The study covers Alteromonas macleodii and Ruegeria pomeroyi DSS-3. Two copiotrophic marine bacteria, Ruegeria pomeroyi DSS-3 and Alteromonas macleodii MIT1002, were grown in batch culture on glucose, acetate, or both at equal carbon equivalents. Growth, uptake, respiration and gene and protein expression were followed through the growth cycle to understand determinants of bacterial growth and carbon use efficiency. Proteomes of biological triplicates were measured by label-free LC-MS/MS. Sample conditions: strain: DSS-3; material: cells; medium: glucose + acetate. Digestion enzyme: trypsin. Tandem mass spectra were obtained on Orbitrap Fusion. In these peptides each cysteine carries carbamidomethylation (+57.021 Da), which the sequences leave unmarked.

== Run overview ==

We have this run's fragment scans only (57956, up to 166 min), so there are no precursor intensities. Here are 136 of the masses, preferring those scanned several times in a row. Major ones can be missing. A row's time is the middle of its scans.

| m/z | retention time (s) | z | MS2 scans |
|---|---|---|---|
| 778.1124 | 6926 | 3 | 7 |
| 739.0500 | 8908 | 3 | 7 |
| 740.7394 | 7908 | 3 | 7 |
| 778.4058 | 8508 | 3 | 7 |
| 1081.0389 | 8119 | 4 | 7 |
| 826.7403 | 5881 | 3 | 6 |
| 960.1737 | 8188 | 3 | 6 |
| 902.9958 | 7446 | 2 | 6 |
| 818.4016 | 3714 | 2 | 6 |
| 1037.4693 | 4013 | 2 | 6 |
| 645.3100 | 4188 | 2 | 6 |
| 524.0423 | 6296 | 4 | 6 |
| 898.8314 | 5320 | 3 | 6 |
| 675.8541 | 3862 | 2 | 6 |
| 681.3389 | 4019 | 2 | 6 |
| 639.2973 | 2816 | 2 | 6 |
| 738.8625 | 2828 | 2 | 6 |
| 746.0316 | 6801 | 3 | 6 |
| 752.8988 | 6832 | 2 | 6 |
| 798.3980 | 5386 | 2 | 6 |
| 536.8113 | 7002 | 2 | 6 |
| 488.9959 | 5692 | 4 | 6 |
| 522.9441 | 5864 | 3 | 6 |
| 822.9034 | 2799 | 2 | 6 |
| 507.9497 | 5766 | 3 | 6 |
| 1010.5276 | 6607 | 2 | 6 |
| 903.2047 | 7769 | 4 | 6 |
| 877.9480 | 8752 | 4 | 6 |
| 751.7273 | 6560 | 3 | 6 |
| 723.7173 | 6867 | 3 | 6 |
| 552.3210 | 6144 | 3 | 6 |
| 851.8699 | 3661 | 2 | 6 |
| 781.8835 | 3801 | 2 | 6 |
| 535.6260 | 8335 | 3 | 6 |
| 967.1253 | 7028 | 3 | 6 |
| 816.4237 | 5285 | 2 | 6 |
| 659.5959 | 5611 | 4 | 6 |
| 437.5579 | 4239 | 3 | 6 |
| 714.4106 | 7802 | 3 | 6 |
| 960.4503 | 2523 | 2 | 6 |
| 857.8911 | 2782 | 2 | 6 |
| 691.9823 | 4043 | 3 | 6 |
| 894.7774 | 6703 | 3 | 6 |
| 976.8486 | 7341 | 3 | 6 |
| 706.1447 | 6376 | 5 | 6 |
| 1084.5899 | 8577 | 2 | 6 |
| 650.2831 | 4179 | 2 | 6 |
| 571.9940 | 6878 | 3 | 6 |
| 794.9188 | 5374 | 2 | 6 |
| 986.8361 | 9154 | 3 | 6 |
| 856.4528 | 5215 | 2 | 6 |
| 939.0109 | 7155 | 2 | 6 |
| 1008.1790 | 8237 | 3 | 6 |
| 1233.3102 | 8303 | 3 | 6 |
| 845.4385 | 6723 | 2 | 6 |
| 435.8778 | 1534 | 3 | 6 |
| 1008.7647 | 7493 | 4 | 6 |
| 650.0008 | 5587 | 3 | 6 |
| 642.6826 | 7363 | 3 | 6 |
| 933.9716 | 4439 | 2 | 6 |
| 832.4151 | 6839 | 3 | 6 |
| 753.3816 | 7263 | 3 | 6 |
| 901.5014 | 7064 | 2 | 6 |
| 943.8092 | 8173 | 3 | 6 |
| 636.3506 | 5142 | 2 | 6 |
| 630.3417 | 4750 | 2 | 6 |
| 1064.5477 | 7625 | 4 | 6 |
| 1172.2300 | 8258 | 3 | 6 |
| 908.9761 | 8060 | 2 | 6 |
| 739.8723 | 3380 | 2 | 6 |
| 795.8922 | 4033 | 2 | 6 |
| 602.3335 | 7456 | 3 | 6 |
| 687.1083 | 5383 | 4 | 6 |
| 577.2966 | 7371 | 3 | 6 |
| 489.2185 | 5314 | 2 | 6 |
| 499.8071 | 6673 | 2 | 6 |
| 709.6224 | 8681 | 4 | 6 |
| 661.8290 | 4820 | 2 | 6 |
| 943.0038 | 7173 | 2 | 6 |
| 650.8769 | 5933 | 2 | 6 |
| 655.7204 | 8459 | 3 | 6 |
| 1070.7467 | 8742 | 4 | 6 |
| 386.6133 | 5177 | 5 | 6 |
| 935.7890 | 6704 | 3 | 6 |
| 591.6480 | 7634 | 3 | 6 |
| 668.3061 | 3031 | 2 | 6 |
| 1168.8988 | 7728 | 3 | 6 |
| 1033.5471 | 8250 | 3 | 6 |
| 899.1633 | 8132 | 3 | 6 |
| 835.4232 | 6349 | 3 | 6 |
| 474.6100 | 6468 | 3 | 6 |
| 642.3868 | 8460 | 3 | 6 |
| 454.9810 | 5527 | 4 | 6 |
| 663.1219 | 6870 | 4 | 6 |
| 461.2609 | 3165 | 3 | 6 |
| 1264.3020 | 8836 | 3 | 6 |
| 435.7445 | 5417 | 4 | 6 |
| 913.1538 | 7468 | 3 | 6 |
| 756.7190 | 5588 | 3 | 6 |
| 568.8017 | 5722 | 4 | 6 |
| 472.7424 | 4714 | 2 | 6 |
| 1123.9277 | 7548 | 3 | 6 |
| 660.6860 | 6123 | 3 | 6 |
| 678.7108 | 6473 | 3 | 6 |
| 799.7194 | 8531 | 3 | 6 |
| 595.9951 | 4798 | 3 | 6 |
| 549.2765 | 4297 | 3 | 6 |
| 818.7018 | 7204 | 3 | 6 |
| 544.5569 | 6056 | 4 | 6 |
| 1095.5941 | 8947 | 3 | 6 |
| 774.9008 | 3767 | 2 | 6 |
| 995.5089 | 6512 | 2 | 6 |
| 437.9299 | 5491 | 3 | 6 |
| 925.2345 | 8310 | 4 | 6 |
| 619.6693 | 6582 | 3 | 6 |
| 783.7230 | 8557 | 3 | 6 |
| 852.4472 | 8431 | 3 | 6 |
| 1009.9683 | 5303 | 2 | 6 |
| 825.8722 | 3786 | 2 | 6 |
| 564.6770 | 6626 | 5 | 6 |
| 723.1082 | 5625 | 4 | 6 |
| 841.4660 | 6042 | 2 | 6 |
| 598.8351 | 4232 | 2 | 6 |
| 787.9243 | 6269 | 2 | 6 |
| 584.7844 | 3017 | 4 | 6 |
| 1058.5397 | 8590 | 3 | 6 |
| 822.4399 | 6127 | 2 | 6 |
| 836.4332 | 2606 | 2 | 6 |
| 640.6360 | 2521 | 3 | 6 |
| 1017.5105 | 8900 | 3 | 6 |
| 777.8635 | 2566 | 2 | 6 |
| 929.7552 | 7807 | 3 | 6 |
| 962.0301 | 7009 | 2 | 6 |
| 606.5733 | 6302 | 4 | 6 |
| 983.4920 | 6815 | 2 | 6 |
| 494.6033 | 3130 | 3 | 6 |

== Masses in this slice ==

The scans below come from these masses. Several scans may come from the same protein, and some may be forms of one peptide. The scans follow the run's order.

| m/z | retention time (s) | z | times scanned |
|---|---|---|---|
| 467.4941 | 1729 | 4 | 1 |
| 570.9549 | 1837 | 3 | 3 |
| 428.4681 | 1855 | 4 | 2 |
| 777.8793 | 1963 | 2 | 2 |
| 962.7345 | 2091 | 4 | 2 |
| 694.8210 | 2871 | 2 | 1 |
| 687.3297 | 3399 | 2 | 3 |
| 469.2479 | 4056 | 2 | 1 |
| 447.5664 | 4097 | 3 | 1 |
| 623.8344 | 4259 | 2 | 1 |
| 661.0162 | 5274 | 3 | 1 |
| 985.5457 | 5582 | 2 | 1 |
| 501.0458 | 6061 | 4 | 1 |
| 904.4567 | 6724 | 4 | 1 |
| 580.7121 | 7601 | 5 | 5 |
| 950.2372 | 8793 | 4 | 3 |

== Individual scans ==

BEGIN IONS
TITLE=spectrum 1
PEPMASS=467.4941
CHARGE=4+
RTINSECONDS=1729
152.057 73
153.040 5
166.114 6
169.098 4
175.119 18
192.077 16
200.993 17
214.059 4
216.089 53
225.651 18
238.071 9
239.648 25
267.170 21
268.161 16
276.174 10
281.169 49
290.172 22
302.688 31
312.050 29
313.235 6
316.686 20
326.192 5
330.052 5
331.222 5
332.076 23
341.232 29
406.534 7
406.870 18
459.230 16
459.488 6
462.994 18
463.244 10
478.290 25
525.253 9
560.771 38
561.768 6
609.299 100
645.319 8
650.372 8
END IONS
Peptide call: RLAHTAPADQTASSERR - almost certain, 99%
Protein: ABC transporter, ATP-binding/permease protein (SPO2335, Q5LQZ7)
Peaks accounted for:
166.11: y(2)(2+)
169.10: int. AP
175.12: y(1)
239.65: b(4)(2+)
281.17: b(5)-H2O(2+)
290.17: b(5)(2+)
313.24: a(3)
316.69: b(6)-H2O(2+)
331.22: y(2)
341.23: b(3)
406.53: y(11)(3+)
459.23: y(8)-NH3(2+)
462.99: precursor-H2O(4+)
463.24: precursor-H2O(4+) isotope
478.29: b(4)
525.25: y(9)(2+)
560.77: y(10)(2+)
609.30: y(11)(2+)
650.37: b(6)

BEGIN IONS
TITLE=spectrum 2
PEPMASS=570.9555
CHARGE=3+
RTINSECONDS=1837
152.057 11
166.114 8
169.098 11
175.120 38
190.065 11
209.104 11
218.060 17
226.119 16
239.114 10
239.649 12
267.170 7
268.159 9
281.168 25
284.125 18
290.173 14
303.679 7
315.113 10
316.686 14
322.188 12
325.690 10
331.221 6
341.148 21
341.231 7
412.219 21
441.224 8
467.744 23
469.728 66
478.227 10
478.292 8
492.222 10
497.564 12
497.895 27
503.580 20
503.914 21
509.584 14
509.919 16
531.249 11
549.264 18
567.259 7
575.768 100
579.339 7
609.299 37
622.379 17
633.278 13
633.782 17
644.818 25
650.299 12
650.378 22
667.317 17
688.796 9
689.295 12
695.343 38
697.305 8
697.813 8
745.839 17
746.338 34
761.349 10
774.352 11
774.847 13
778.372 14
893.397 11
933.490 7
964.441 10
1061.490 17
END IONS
Compared with scan 1, the neutral mass is about 156.10 Da lighter. Shared peaks include that scan's b(3), b(4), b(4)(2+), b(5)(2+), b(6) and y(1). Moved by the same mass, divided by the ion's charge: that scan's y(11)(2+) to 531.25 (y(10)(2+) here).
Peptide call: RLAHTAPADQTASSER - almost certain, 99%
Protein: ABC transporter, ATP-binding/permease protein (SPO2335, Q5LQZ7)
Peaks accounted for:
175.12: y(1)
239.65: b(4)(2+)
281.17: b(5)-H2O(2+)
284.13: int. PAD
290.17: b(5)(2+)
316.69: b(6)-H2O(2+)
322.19: int. LAH
325.69: b(6)(2+)
341.23: b(3)
478.23: y(4)
478.29: b(4)
531.25: y(10)(2+)
549.26: y(5)
579.34: b(5)
622.38: a(6)
633.28: y(6)-NH3
650.38: b(6)
695.34: b(14)-H2O(2+)
761.35: y(7)-NH3
778.37: y(7)
893.40: y(8)
933.49: b(9)
964.44: y(9)
1061.49: y(10)

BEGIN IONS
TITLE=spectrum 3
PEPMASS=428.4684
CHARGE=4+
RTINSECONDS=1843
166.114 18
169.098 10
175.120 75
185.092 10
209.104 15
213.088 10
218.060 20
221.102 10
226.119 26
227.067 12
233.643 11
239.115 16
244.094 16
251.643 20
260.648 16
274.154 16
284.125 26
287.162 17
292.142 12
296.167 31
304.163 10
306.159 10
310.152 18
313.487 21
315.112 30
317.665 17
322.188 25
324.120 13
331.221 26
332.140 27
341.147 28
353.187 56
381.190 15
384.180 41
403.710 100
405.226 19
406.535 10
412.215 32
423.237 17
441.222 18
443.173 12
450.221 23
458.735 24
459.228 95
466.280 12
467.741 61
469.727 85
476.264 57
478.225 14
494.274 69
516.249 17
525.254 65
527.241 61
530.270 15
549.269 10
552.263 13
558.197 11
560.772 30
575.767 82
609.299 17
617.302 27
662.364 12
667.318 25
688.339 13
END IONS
Against scan 1, the neutral mass is about 156.10 Da lighter. Shared peaks include that scan's y(1), y(2), y(2)(2+), y(9)(2+), y(10)(2+), y(11)(2+) and y(11)(3+). Moved by the same mass: scan 1's b(4) to 322.19 (b(3) here), b(6) to 494.27 (b(5) here).
Peptide call: LAHTAPADQTASSERR - almost certain, 99%
Protein: ABC transporter, ATP-binding/permease protein (SPO2335, Q5LQZ7)
Peaks accounted for:
166.11: y(2)(2+)
169.10: int. AP
175.12: y(1)
209.10: int. AH
221.10: int. HT-H2O
239.12: int. HT
244.09: int. DQ
274.15: y(4)(2+)
284.13: int. PAD
287.16: b(6)-H2O(2+)
292.14: int. AHT-H2O
296.17: b(6)(2+)
310.15: int. AHT
317.67: y(5)(2+)
322.19: b(3)
331.22: y(2)
353.19: y(6)(2+)
381.19: int. AHTA
403.71: y(7)(2+)
405.23: b(4)-H2O
406.54: y(11)(3+)
423.24: b(4)
458.74: y(8)-H2O(2+)
459.23: y(8)-NH3(2+)
466.28: a(5)
467.74: y(8)(2+)
476.26: b(5)-H2O
494.27: b(5)
516.25: y(9)-H2O(2+)
525.25: y(9)(2+)
530.27: y(4)-NH3
552.26: y(10)-NH3(2+)
560.77: y(10)(2+)
609.30: y(11)(2+)
617.30: y(5)-NH3
662.36: b(7)
688.34: y(6)-NH3
Probable co-eluting peptide: CGPQDPDDRPEHER (4+, m/z 427.68): b(2) 218.06, y(2) 304.16, b(3) 315.11, y(3) 441.22, b(4) 443.17, b(5) 558.20, y(5) 667.32

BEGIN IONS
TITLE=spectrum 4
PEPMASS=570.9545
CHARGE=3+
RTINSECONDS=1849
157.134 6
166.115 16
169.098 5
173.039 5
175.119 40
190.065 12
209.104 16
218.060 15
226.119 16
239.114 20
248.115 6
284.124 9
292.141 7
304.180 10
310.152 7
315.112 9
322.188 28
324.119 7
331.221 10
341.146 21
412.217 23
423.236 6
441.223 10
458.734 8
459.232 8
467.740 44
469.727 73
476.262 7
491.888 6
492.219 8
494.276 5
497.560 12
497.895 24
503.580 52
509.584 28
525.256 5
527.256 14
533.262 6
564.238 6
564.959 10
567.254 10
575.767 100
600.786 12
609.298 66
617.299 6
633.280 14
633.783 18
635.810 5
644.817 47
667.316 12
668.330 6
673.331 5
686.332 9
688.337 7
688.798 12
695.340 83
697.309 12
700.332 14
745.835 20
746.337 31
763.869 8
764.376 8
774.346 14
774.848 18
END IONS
Same neutral mass as scan 3, in a different charge state and at about the same time. The peaks in common include scan 3's b(4), b(5), y(1), y(2), y(2)(2+), y(8)(2+), y(9)(2+) and y(11)(2+).
Peptide call: LAHTAPADQTASSERR - almost certain, 99%
Protein: ABC transporter, ATP-binding/permease protein (SPO2335, Q5LQZ7)
Peaks accounted for:
157.13: a(2)
166.12: y(2)(2+)
175.12: y(1)
284.12: int. PAD
292.14: int. AHT-H2O
304.18: b(3)-H2O
310.15: int. AHT
322.19: b(3)
331.22: y(2)
423.24: b(4)
458.73: y(8)-H2O(2+)
459.23: y(8)-H2O(2+) isotope
467.74: y(8)(2+)
476.26: b(5)-H2O
494.28: b(5)
509.58: y(14)(3+)
525.26: y(9)(2+)
533.26: y(15)(3+)
564.96: precursor-H2O(3+)
600.79: y(11)-NH3(2+)
609.30: y(11)(2+)
617.30: y(5)-NH3
635.81: y(12)-H2O(2+)
644.82: y(12)(2+)
686.33: y(13)-H2O(2+)
688.34: y(6)-NH3
695.34: y(13)(2+)
763.87: y(14)(2+)
764.38: y(14)(2+) isotope

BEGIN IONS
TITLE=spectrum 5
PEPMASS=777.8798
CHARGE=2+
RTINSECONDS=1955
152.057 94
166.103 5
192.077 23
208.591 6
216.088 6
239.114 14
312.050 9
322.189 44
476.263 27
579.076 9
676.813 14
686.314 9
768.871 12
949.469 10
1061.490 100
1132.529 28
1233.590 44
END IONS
Peptide call: LAHTAPADQTASSER - about even, 60%
Protein: ABC transporter, ATP-binding/permease protein (SPO2335, Q5LQZ7), if the peptide is right
Peaks accounted for:
239.11: int. HT
322.19: b(3)
476.26: b(5)-H2O
676.81: y(13)-H2O(2+)
768.87: precursor-H2O(2+)
1061.49: y(10)
1132.53: y(11)
1233.59: y(12)

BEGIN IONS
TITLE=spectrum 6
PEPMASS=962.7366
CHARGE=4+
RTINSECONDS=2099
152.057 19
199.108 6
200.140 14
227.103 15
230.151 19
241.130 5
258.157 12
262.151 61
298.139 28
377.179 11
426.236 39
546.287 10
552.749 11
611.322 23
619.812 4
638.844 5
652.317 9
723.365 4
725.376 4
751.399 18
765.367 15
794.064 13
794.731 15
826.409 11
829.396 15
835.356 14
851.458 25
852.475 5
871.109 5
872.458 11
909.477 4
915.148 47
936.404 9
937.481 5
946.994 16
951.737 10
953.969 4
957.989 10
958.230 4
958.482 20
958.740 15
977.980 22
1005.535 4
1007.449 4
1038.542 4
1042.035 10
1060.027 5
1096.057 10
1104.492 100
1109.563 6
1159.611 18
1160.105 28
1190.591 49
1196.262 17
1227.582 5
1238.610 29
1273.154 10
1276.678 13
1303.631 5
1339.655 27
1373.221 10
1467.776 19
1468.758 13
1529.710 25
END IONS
Peptide call: TRPQQPTQTAETKPEAKPEAKPEAKPATGGQTDDSR picked at isotope +1 - almost certain, 99%
Protein: TonB domain protein, putative (SPO3110, Q5LNU3)
Peaks accounted for:
199.11: int. PT
200.14: int. AK
227.10: int. PE
230.15: int. TK
241.13: b(2)-NH3
258.16: b(2)
262.15: y(2)
298.14: int. PEA
377.18: y(3)
426.24: int. KPEA
546.29: b(10)-H2O(2+)
552.75: y(11)(2+)
611.32: b(5)
619.81: b(11)(2+)
652.32: y(13)(2+)
725.38: b(13)-H2O(2+)
765.37: y(15)(2+)
794.06: y(23)(3+)
829.40: y(16)(2+)
835.36: y(8)
872.46: b(24)(3+)
915.15: b(25)(3+)
936.40: y(9)
937.48: b(8)
946.99: b(17)(2+)
957.99: precursor-H2O(4+)
958.23: precursor-NH3(4+)
958.48: precursor-NH3(4+) isotope
958.74: precursor-NH3(4+) 2nd isotope
977.98: y(19)(2+)
1007.45: y(10)
1038.54: b(9)
1042.04: y(20)(2+)
1060.03: b(19)(2+)
1104.49: y(11)
1109.56: b(10)
1159.61: b(21)(2+)
1160.11: b(21)(2+) isotope
1190.59: y(23)(2+)
1238.61: b(11)
1303.63: y(13)
1339.66: b(12)
1467.78: b(13)
1529.71: y(15)

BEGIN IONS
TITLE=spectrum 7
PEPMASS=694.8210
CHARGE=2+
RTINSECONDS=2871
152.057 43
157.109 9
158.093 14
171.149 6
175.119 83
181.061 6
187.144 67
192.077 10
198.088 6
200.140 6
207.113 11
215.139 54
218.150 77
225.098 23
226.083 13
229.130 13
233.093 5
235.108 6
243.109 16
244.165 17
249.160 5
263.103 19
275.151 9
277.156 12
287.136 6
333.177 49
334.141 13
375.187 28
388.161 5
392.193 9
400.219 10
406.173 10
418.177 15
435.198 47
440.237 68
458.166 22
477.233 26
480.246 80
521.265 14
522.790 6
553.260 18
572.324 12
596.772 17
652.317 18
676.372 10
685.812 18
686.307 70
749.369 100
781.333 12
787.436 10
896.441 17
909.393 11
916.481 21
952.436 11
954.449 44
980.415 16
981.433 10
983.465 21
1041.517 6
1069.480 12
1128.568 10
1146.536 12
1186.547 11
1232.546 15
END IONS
Peptide call: RYDQSMQAYAR - almost certain, 98%
Protein: ABC transporter, ATP-binding/permease protein (SPO2335, Q5LQZ7)
Peaks accounted for:
157.11: y(1)-H2O
158.09: y(1)-NH3
175.12: y(1)
229.13: y(2)-NH3
392.19: y(3)-NH3
418.18: b(3)-NH3
435.20: b(3)
685.81: precursor-H2O(2+)
686.31: precursor-NH3(2+)
781.33: b(6)
909.39: b(7)
952.44: a(8)
954.45: y(8)
980.42: b(8)
1069.48: y(9)
1232.55: y(10)
Probable co-eluting peptide: QNYSFPPDHGAR (2+, m/z 694.82): b(2) 243.11, b(3) 406.17, y(4) 440.24, y(6) 652.32, y(7) 749.37, y(8) 896.44, y(10) 1146.54

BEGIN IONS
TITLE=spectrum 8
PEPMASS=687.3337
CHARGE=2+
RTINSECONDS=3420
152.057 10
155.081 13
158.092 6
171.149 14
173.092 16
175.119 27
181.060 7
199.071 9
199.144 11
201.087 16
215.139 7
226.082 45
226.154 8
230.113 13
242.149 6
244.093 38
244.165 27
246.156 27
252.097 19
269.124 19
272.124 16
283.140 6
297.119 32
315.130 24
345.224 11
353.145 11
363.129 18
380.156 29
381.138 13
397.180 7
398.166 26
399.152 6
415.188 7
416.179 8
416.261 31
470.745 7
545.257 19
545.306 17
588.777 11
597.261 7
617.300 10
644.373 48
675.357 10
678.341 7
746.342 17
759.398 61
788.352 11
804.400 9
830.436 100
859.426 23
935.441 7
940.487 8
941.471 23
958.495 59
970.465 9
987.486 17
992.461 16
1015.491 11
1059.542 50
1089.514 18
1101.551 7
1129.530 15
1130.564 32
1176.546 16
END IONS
Peptide call: ENATQADVEAVAR - almost certain, 99%
Protein: ABC transporter, ATP-binding/permease protein (SPO2335, Q5LQZ7)
Peaks accounted for:
155.08: int. AT-H2O
158.09: y(1)-NH3
173.09: int. AT
175.12: y(1)
201.09: int. EA
226.08: b(2)-H2O
230.11: int. TQ
242.15: int. AVA
244.09: b(2)
246.16: y(2)
297.12: b(3)-H2O
315.13: b(3)
345.22: y(3)
398.17: b(4)-H2O
399.15: b(4)-NH3
416.18: b(4)
416.26: y(4)
470.75: y(9)-H2O(2+)
545.31: y(5)
597.26: b(6)-H2O
644.37: y(6)
759.40: y(7)
830.44: y(8)
940.49: y(9)-H2O
941.47: y(9)-NH3
958.50: y(9)
1059.54: y(10)
Probable co-eluting peptide: VVSPGMESHLYR (2+, m/z 687.84): b(2) 199.14, y(5) 675.36, y(6) 804.40, y(7) 935.44, y(8) 992.46, y(9) 1089.51, y(10) 1176.55

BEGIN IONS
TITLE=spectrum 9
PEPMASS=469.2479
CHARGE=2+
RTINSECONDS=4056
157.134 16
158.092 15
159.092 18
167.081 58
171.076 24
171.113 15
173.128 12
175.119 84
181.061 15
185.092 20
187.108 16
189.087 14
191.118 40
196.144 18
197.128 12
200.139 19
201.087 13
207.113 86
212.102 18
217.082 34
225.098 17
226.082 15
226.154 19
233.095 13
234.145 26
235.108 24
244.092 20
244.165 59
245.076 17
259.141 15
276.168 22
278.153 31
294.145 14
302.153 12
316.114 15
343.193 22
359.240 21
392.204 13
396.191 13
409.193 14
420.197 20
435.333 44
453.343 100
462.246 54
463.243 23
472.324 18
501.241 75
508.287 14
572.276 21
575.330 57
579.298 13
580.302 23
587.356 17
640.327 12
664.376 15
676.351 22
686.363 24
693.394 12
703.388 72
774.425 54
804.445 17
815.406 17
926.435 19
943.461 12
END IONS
Peptide call: YAQLWTR - almost certain, 99%
Protein: ABC transporter, ATP-binding/permease protein (SPO2335, Q5LQZ7)
Peaks accounted for:
158.09: y(1)-NH3
159.09: Imm-W
175.12: y(1)
207.11: a(2)
235.11: b(2)
259.14: y(2)-NH3
276.17: y(2)
343.19: y(5)-H2O(2+)
462.25: y(3)
575.33: y(4)
686.36: y(5)-NH3
703.39: y(5)
774.43: y(6)

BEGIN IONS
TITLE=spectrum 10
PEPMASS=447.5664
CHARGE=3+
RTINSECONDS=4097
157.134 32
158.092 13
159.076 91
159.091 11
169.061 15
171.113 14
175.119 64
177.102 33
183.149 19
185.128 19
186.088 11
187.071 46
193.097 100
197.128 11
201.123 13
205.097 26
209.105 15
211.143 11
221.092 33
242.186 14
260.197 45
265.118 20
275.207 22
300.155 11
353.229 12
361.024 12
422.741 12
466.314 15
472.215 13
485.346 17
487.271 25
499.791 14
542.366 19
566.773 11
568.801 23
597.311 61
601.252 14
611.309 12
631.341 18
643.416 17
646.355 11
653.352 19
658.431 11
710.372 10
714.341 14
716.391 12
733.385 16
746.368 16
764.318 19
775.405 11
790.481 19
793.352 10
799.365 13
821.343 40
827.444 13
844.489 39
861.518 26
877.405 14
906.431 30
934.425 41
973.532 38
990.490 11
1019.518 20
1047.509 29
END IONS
Peptide call: FGYEADREILK - almost certain, 99%
Protein: ABC transporter, ATP-binding/permease protein (SPO2335, Q5LQZ7)
Peaks accounted for:
177.10: a(2)
205.10: b(2)
242.19: y(2)-H2O
260.20: y(2)
472.22: int. EADR
487.27: y(8)(2+)
568.80: y(9)(2+)
597.31: y(10)(2+)
658.43: y(5)
844.49: y(7)
973.53: y(8)
Probable co-eluting peptide: DALANGSYHAFTGPLKK (4+, m/z 448.24): b(2) 187.07, y(2) 275.21, b(3) 300.16, y(4) 485.35, y(5) 542.37, y(6) 643.42, y(7) 790.48, y(8) 861.52

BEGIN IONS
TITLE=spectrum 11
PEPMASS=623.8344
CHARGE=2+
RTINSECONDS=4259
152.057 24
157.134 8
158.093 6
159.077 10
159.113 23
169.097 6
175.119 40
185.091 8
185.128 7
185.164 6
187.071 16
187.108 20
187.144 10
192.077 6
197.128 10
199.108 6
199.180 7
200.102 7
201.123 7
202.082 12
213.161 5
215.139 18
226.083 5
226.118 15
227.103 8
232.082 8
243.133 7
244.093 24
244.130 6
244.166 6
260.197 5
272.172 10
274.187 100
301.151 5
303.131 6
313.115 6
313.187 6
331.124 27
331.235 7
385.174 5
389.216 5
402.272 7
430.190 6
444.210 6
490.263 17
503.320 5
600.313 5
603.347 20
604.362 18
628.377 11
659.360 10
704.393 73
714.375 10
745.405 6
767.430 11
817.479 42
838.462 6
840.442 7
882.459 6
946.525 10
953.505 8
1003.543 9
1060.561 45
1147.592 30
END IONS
Peptide call: VSGGEITLTDVR - almost certain, 99%
Protein: ABC transporter, ATP-binding/permease protein (SPO2335, Q5LQZ7)
Peaks accounted for:
158.09: y(1)-NH3
159.08: int. GE-CO
159.11: a(2)
169.10: b(2)-H2O
175.12: y(1)
187.07: int. GE
187.11: b(2)
187.14: int. IT-CO
197.13: int. IT-H2O
202.08: int. SGG
215.14: int. IT
226.08: int. GGE-H2O
226.12: b(3)-H2O
243.13: int. EI
244.09: int. GGE
244.13: b(3)
274.19: y(2)
301.15: b(4)
331.12: int. SGGE
389.22: y(3)
430.19: b(5)
490.26: y(4)
603.35: y(5)
704.39: y(6)
817.48: y(7)
840.44: b(9)-H2O
946.53: y(8)
1003.54: y(9)
1060.56: y(10)
1147.59: y(11)

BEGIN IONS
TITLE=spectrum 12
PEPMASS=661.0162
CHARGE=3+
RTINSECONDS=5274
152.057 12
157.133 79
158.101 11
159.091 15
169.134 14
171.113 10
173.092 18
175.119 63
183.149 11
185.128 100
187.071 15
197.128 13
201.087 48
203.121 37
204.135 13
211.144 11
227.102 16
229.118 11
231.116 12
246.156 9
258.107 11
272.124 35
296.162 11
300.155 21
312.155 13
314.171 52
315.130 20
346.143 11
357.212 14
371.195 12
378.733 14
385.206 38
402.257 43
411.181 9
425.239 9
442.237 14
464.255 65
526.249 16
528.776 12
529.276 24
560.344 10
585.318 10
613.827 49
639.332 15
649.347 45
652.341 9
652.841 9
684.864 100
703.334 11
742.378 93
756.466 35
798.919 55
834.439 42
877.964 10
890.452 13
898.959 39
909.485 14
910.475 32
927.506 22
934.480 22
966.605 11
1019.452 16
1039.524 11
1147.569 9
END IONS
Peptide call: LAEAIDAAGIEPELADARR - almost certain, 99%
Protein: RNA methyltransferase, TrmH family, group 3 (SPO1150, Q5LUA5)
Peaks accounted for:
157.13: a(2)
171.11: int. GI
173.09: int. AE-CO
175.12: y(1)
185.13: b(2)
187.07: int. DA
201.09: int. AE
227.10: int. EP
229.12: int. ID
258.11: int. DAA
272.12: int. AEA
296.16: b(3)-H2O
300.16: int. AID
314.17: b(3)
315.13: int. DAAG
357.21: a(4)
371.20: int. AIDA
385.21: b(4)
402.26: y(3)
464.26: y(8)(2+)
526.25: int. PELAD
528.78: y(9)(2+)
585.32: y(10)(2+)
613.83: y(11)(2+)
649.35: y(12)(2+)
684.86: y(13)(2+)
742.38: y(14)(2+)
798.92: y(15)(2+)
834.44: y(16)(2+)
890.45: y(17)-NH3(2+)
898.96: y(17)(2+)
909.49: y(8)-H2O
910.48: y(8)-NH3
927.51: y(8)
934.48: y(18)(2+)
1039.52: y(9)-NH3

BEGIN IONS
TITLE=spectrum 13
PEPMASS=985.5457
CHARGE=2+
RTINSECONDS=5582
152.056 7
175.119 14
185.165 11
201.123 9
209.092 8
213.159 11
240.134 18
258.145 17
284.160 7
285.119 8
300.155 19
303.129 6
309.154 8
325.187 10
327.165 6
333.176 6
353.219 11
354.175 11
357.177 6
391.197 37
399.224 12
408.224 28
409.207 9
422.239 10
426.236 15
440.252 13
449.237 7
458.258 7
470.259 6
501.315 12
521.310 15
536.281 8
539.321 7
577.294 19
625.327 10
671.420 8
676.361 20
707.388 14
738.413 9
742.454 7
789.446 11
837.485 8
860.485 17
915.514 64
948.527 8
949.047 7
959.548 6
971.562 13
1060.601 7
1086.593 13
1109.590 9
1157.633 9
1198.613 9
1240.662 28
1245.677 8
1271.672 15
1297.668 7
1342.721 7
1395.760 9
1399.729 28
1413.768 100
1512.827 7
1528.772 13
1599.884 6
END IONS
Peptide call: GVTLSVPAGQTVAIVGATGSGK - almost certain, 99%
Protein: ABC transporter, ATP-binding/permease protein (SPO2335, Q5LQZ7)
Peaks accounted for:
240.13: b(3)-H2O
258.15: b(3)
284.16: int. SVP
303.13: int. TGSG
325.19: int. VPAG
353.22: b(4)-H2O
354.18: int. PAGQ
440.25: b(5)-H2O
449.24: y(5)
458.26: b(5)
539.32: b(6)-H2O
577.29: y(7)
676.36: y(8)
707.39: y(16)(2+)
789.45: y(9)
860.49: y(10)
948.53: y(21)-NH3(2+)
959.55: y(11)
1060.60: y(12)
1245.68: y(14)
1395.76: y(16)-H2O
1413.77: y(16)
1512.83: y(17)
1599.88: y(18)

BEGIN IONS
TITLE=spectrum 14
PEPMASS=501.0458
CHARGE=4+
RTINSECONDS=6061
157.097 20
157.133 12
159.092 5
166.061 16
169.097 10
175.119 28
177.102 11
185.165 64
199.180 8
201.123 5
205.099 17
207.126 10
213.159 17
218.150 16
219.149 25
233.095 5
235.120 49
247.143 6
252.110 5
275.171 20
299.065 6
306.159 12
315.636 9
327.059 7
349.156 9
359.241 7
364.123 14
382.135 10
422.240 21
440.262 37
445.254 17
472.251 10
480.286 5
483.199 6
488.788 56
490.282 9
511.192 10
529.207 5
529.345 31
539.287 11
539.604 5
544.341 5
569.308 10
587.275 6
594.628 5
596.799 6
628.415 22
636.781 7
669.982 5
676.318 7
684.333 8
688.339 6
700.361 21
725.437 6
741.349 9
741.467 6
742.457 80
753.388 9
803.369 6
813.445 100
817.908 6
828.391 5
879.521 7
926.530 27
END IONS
Peptide call: VILLDRVTDPHNVGAILR - highly likely, 90%
Protein: RNA methyltransferase, TrmH family, group 3 (SPO1150, Q5LUA5)
Peaks accounted for:
175.12: y(1)
185.17: a(2)
213.16: b(2)
440.26: y(8)(2+)
472.25: int. DRVT
488.79: y(9)(2+)
529.35: y(5)
628.42: y(6)
725.44: y(7)-NH3
742.46: y(7)
879.52: y(8)
Probable co-eluting peptide: EDHFFSGDFFGAK (3+, m/z 501.89): y(2) 218.15, y(3) 275.17, b(3) 382.14, y(4) 422.24, b(4) 529.21, y(5) 569.31, y(6) 684.33, y(8) 828.39

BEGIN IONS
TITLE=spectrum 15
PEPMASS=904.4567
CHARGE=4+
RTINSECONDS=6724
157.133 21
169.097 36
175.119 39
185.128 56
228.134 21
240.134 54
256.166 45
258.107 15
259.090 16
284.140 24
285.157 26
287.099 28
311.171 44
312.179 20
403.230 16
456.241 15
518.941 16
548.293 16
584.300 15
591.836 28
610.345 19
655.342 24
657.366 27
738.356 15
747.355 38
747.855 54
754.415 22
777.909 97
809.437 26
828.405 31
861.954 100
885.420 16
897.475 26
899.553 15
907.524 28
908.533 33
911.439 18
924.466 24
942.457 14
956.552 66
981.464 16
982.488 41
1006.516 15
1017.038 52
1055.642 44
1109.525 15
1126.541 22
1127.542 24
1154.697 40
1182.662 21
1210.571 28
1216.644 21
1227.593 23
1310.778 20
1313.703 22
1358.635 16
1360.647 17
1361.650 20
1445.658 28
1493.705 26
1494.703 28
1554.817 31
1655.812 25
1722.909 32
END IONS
Peptide call: NAVNEALAQALAASEEPAAAPAPSGPPLTSGEKESLR - highly likely, 90%
Protein: TonB domain protein, putative (SPO3110, Q5LNU3)
Peaks accounted for:
175.12: y(1)
240.13: int. PAA
285.16: b(3)
311.17: int. PAAA
518.94: y(15)(3+)
657.37: y(12)(2+)
777.91: y(15)(2+)
861.95: y(17)(2+)
897.48: y(18)(2+)
924.47: y(19)-NH3(2+)
982.49: b(10)
1006.52: y(9)
1017.04: y(21)(2+)
1216.64: y(11)
1313.70: y(12)
1554.82: y(15)
1655.81: b(35)-NH3(2+)
1722.91: y(17)
Probable co-eluting peptide: LAAAEEEIINPLSMTAMDQAGQIHR (3+, m/z 903.78): b(2) 185.13, b(3) 256.17, y(2) 312.18, y(5) 610.35, y(7) 809.44, y(10) 1126.54, y(11) 1227.59, y(12) 1358.64, y(13) 1445.66

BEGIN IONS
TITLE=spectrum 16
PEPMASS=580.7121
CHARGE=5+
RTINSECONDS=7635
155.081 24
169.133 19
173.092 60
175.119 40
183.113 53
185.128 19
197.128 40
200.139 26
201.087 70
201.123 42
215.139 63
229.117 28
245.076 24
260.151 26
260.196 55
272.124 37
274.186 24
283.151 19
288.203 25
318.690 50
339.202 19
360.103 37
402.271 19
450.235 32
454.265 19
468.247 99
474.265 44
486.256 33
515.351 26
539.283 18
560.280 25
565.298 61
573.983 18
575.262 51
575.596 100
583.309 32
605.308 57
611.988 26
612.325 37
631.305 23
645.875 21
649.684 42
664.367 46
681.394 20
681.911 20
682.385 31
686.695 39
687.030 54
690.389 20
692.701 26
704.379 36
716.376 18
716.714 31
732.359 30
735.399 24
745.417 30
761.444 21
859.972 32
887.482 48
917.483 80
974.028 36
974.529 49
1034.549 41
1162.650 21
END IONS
Peptide call: none found

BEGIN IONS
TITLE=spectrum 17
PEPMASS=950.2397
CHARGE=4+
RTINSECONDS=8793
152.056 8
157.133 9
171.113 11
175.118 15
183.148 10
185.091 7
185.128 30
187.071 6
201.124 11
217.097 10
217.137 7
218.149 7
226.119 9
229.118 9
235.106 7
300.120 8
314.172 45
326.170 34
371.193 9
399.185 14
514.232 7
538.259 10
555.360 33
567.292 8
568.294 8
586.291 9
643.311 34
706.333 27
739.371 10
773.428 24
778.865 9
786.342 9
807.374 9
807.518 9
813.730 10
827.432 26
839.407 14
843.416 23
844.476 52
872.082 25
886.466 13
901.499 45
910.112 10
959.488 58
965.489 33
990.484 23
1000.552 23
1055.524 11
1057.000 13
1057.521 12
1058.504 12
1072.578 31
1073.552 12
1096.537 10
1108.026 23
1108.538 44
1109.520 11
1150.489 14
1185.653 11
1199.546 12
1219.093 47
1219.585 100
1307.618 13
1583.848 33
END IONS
Peptide call: ADRPAMYMVDSDKGITNLHVPSDVIIDASMPAVIR - highly likely, 90%
Protein: Isocitrate dehydrogenase [NADP] (icd, Q5LKR6)
Peaks accounted for:
175.12: y(1)
187.07: b(2)
300.12: int. PSD
399.19: int. VPSD
555.36: y(5)
773.43: y(7)
827.43: y(8)-NH3
844.48: y(8)
901.50: y(17)-H2O(2+)
959.49: y(9)
1058.50: b(19)(2+)
1072.58: y(10)
1096.54: y(30)(3+)
1108.03: b(20)(2+)
1150.49: b(10)
1185.65: y(11)
1583.85: y(15)

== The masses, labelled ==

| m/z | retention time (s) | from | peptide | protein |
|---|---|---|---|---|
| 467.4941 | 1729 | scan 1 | RLAHTAPADQTASSERR | ABC transporter, ATP-binding/permease protein (Q5LQZ7) |
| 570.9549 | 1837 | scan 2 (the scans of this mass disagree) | RLAHTAPADQTASSER | ABC transporter, ATP-binding/permease protein (Q5LQZ7) |
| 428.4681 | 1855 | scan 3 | LAHTAPADQTASSERR | ABC transporter, ATP-binding/permease protein (Q5LQZ7) |
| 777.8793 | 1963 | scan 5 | LAHTAPADQTASSER (uncertain) | ABC transporter, ATP-binding/permease protein (Q5LQZ7), if the peptide is right |
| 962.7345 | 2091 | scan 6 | TRPQQPTQTAETKPEAKPEAKPEAKPATGGQTDDSR picked at isotope +1 | TonB domain protein, putative (Q5LNU3) |
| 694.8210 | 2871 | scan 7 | RYDQSMQAYAR | ABC transporter, ATP-binding/permease protein (Q5LQZ7) |
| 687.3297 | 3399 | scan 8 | ENATQADVEAVAR | ABC transporter, ATP-binding/permease protein (Q5LQZ7) |
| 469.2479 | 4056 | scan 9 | YAQLWTR | ABC transporter, ATP-binding/permease protein (Q5LQZ7) |
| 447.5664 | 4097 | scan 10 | FGYEADREILK | ABC transporter, ATP-binding/permease protein (Q5LQZ7) |
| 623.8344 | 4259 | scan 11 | VSGGEITLTDVR | ABC transporter, ATP-binding/permease protein (Q5LQZ7) |
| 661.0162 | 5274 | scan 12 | LAEAIDAAGIEPELADARR | RNA methyltransferase, TrmH family, group 3 (Q5LUA5) |
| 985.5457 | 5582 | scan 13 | GVTLSVPAGQTVAIVGATGSGK | ABC transporter, ATP-binding/permease protein (Q5LQZ7) |
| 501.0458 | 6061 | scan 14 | VILLDRVTDPHNVGAILR | RNA methyltransferase, TrmH family, group 3 (Q5LUA5) |
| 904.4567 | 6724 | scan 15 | NAVNEALAQALAASEEPAAAPAPSGPPLTSGEKESLR | TonB domain protein, putative (Q5LNU3) |
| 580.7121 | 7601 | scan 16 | unassigned | - |
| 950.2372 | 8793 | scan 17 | ADRPAMYMVDSDKGITNLHVPSDVIIDASMPAVIR | icd |

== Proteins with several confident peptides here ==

- Scans 1, 2, 3, 4, 7, 8, 9, 10, 11 and 13: 9 peptides of ABC transporter, ATP-binding/permease protein (SPO2335, Q5LQZ7). These scans cover residues 4-20, 251-261, 361-405, 465-477 and 594-600 of its 609 residues. Scan 5 may belong here too.
- Scans 6 and 15: 2 peptides of TonB domain protein, putative (SPO3110, Q5LNU3). These scans cover residues 213-285 of its 380 residues.
- Scans 12 and 14: 2 peptides of RNA methyltransferase, TrmH family, group 3 (SPO1150, Q5LUA5). These scans cover residues 54-72 and 110-127 of its 257 residues.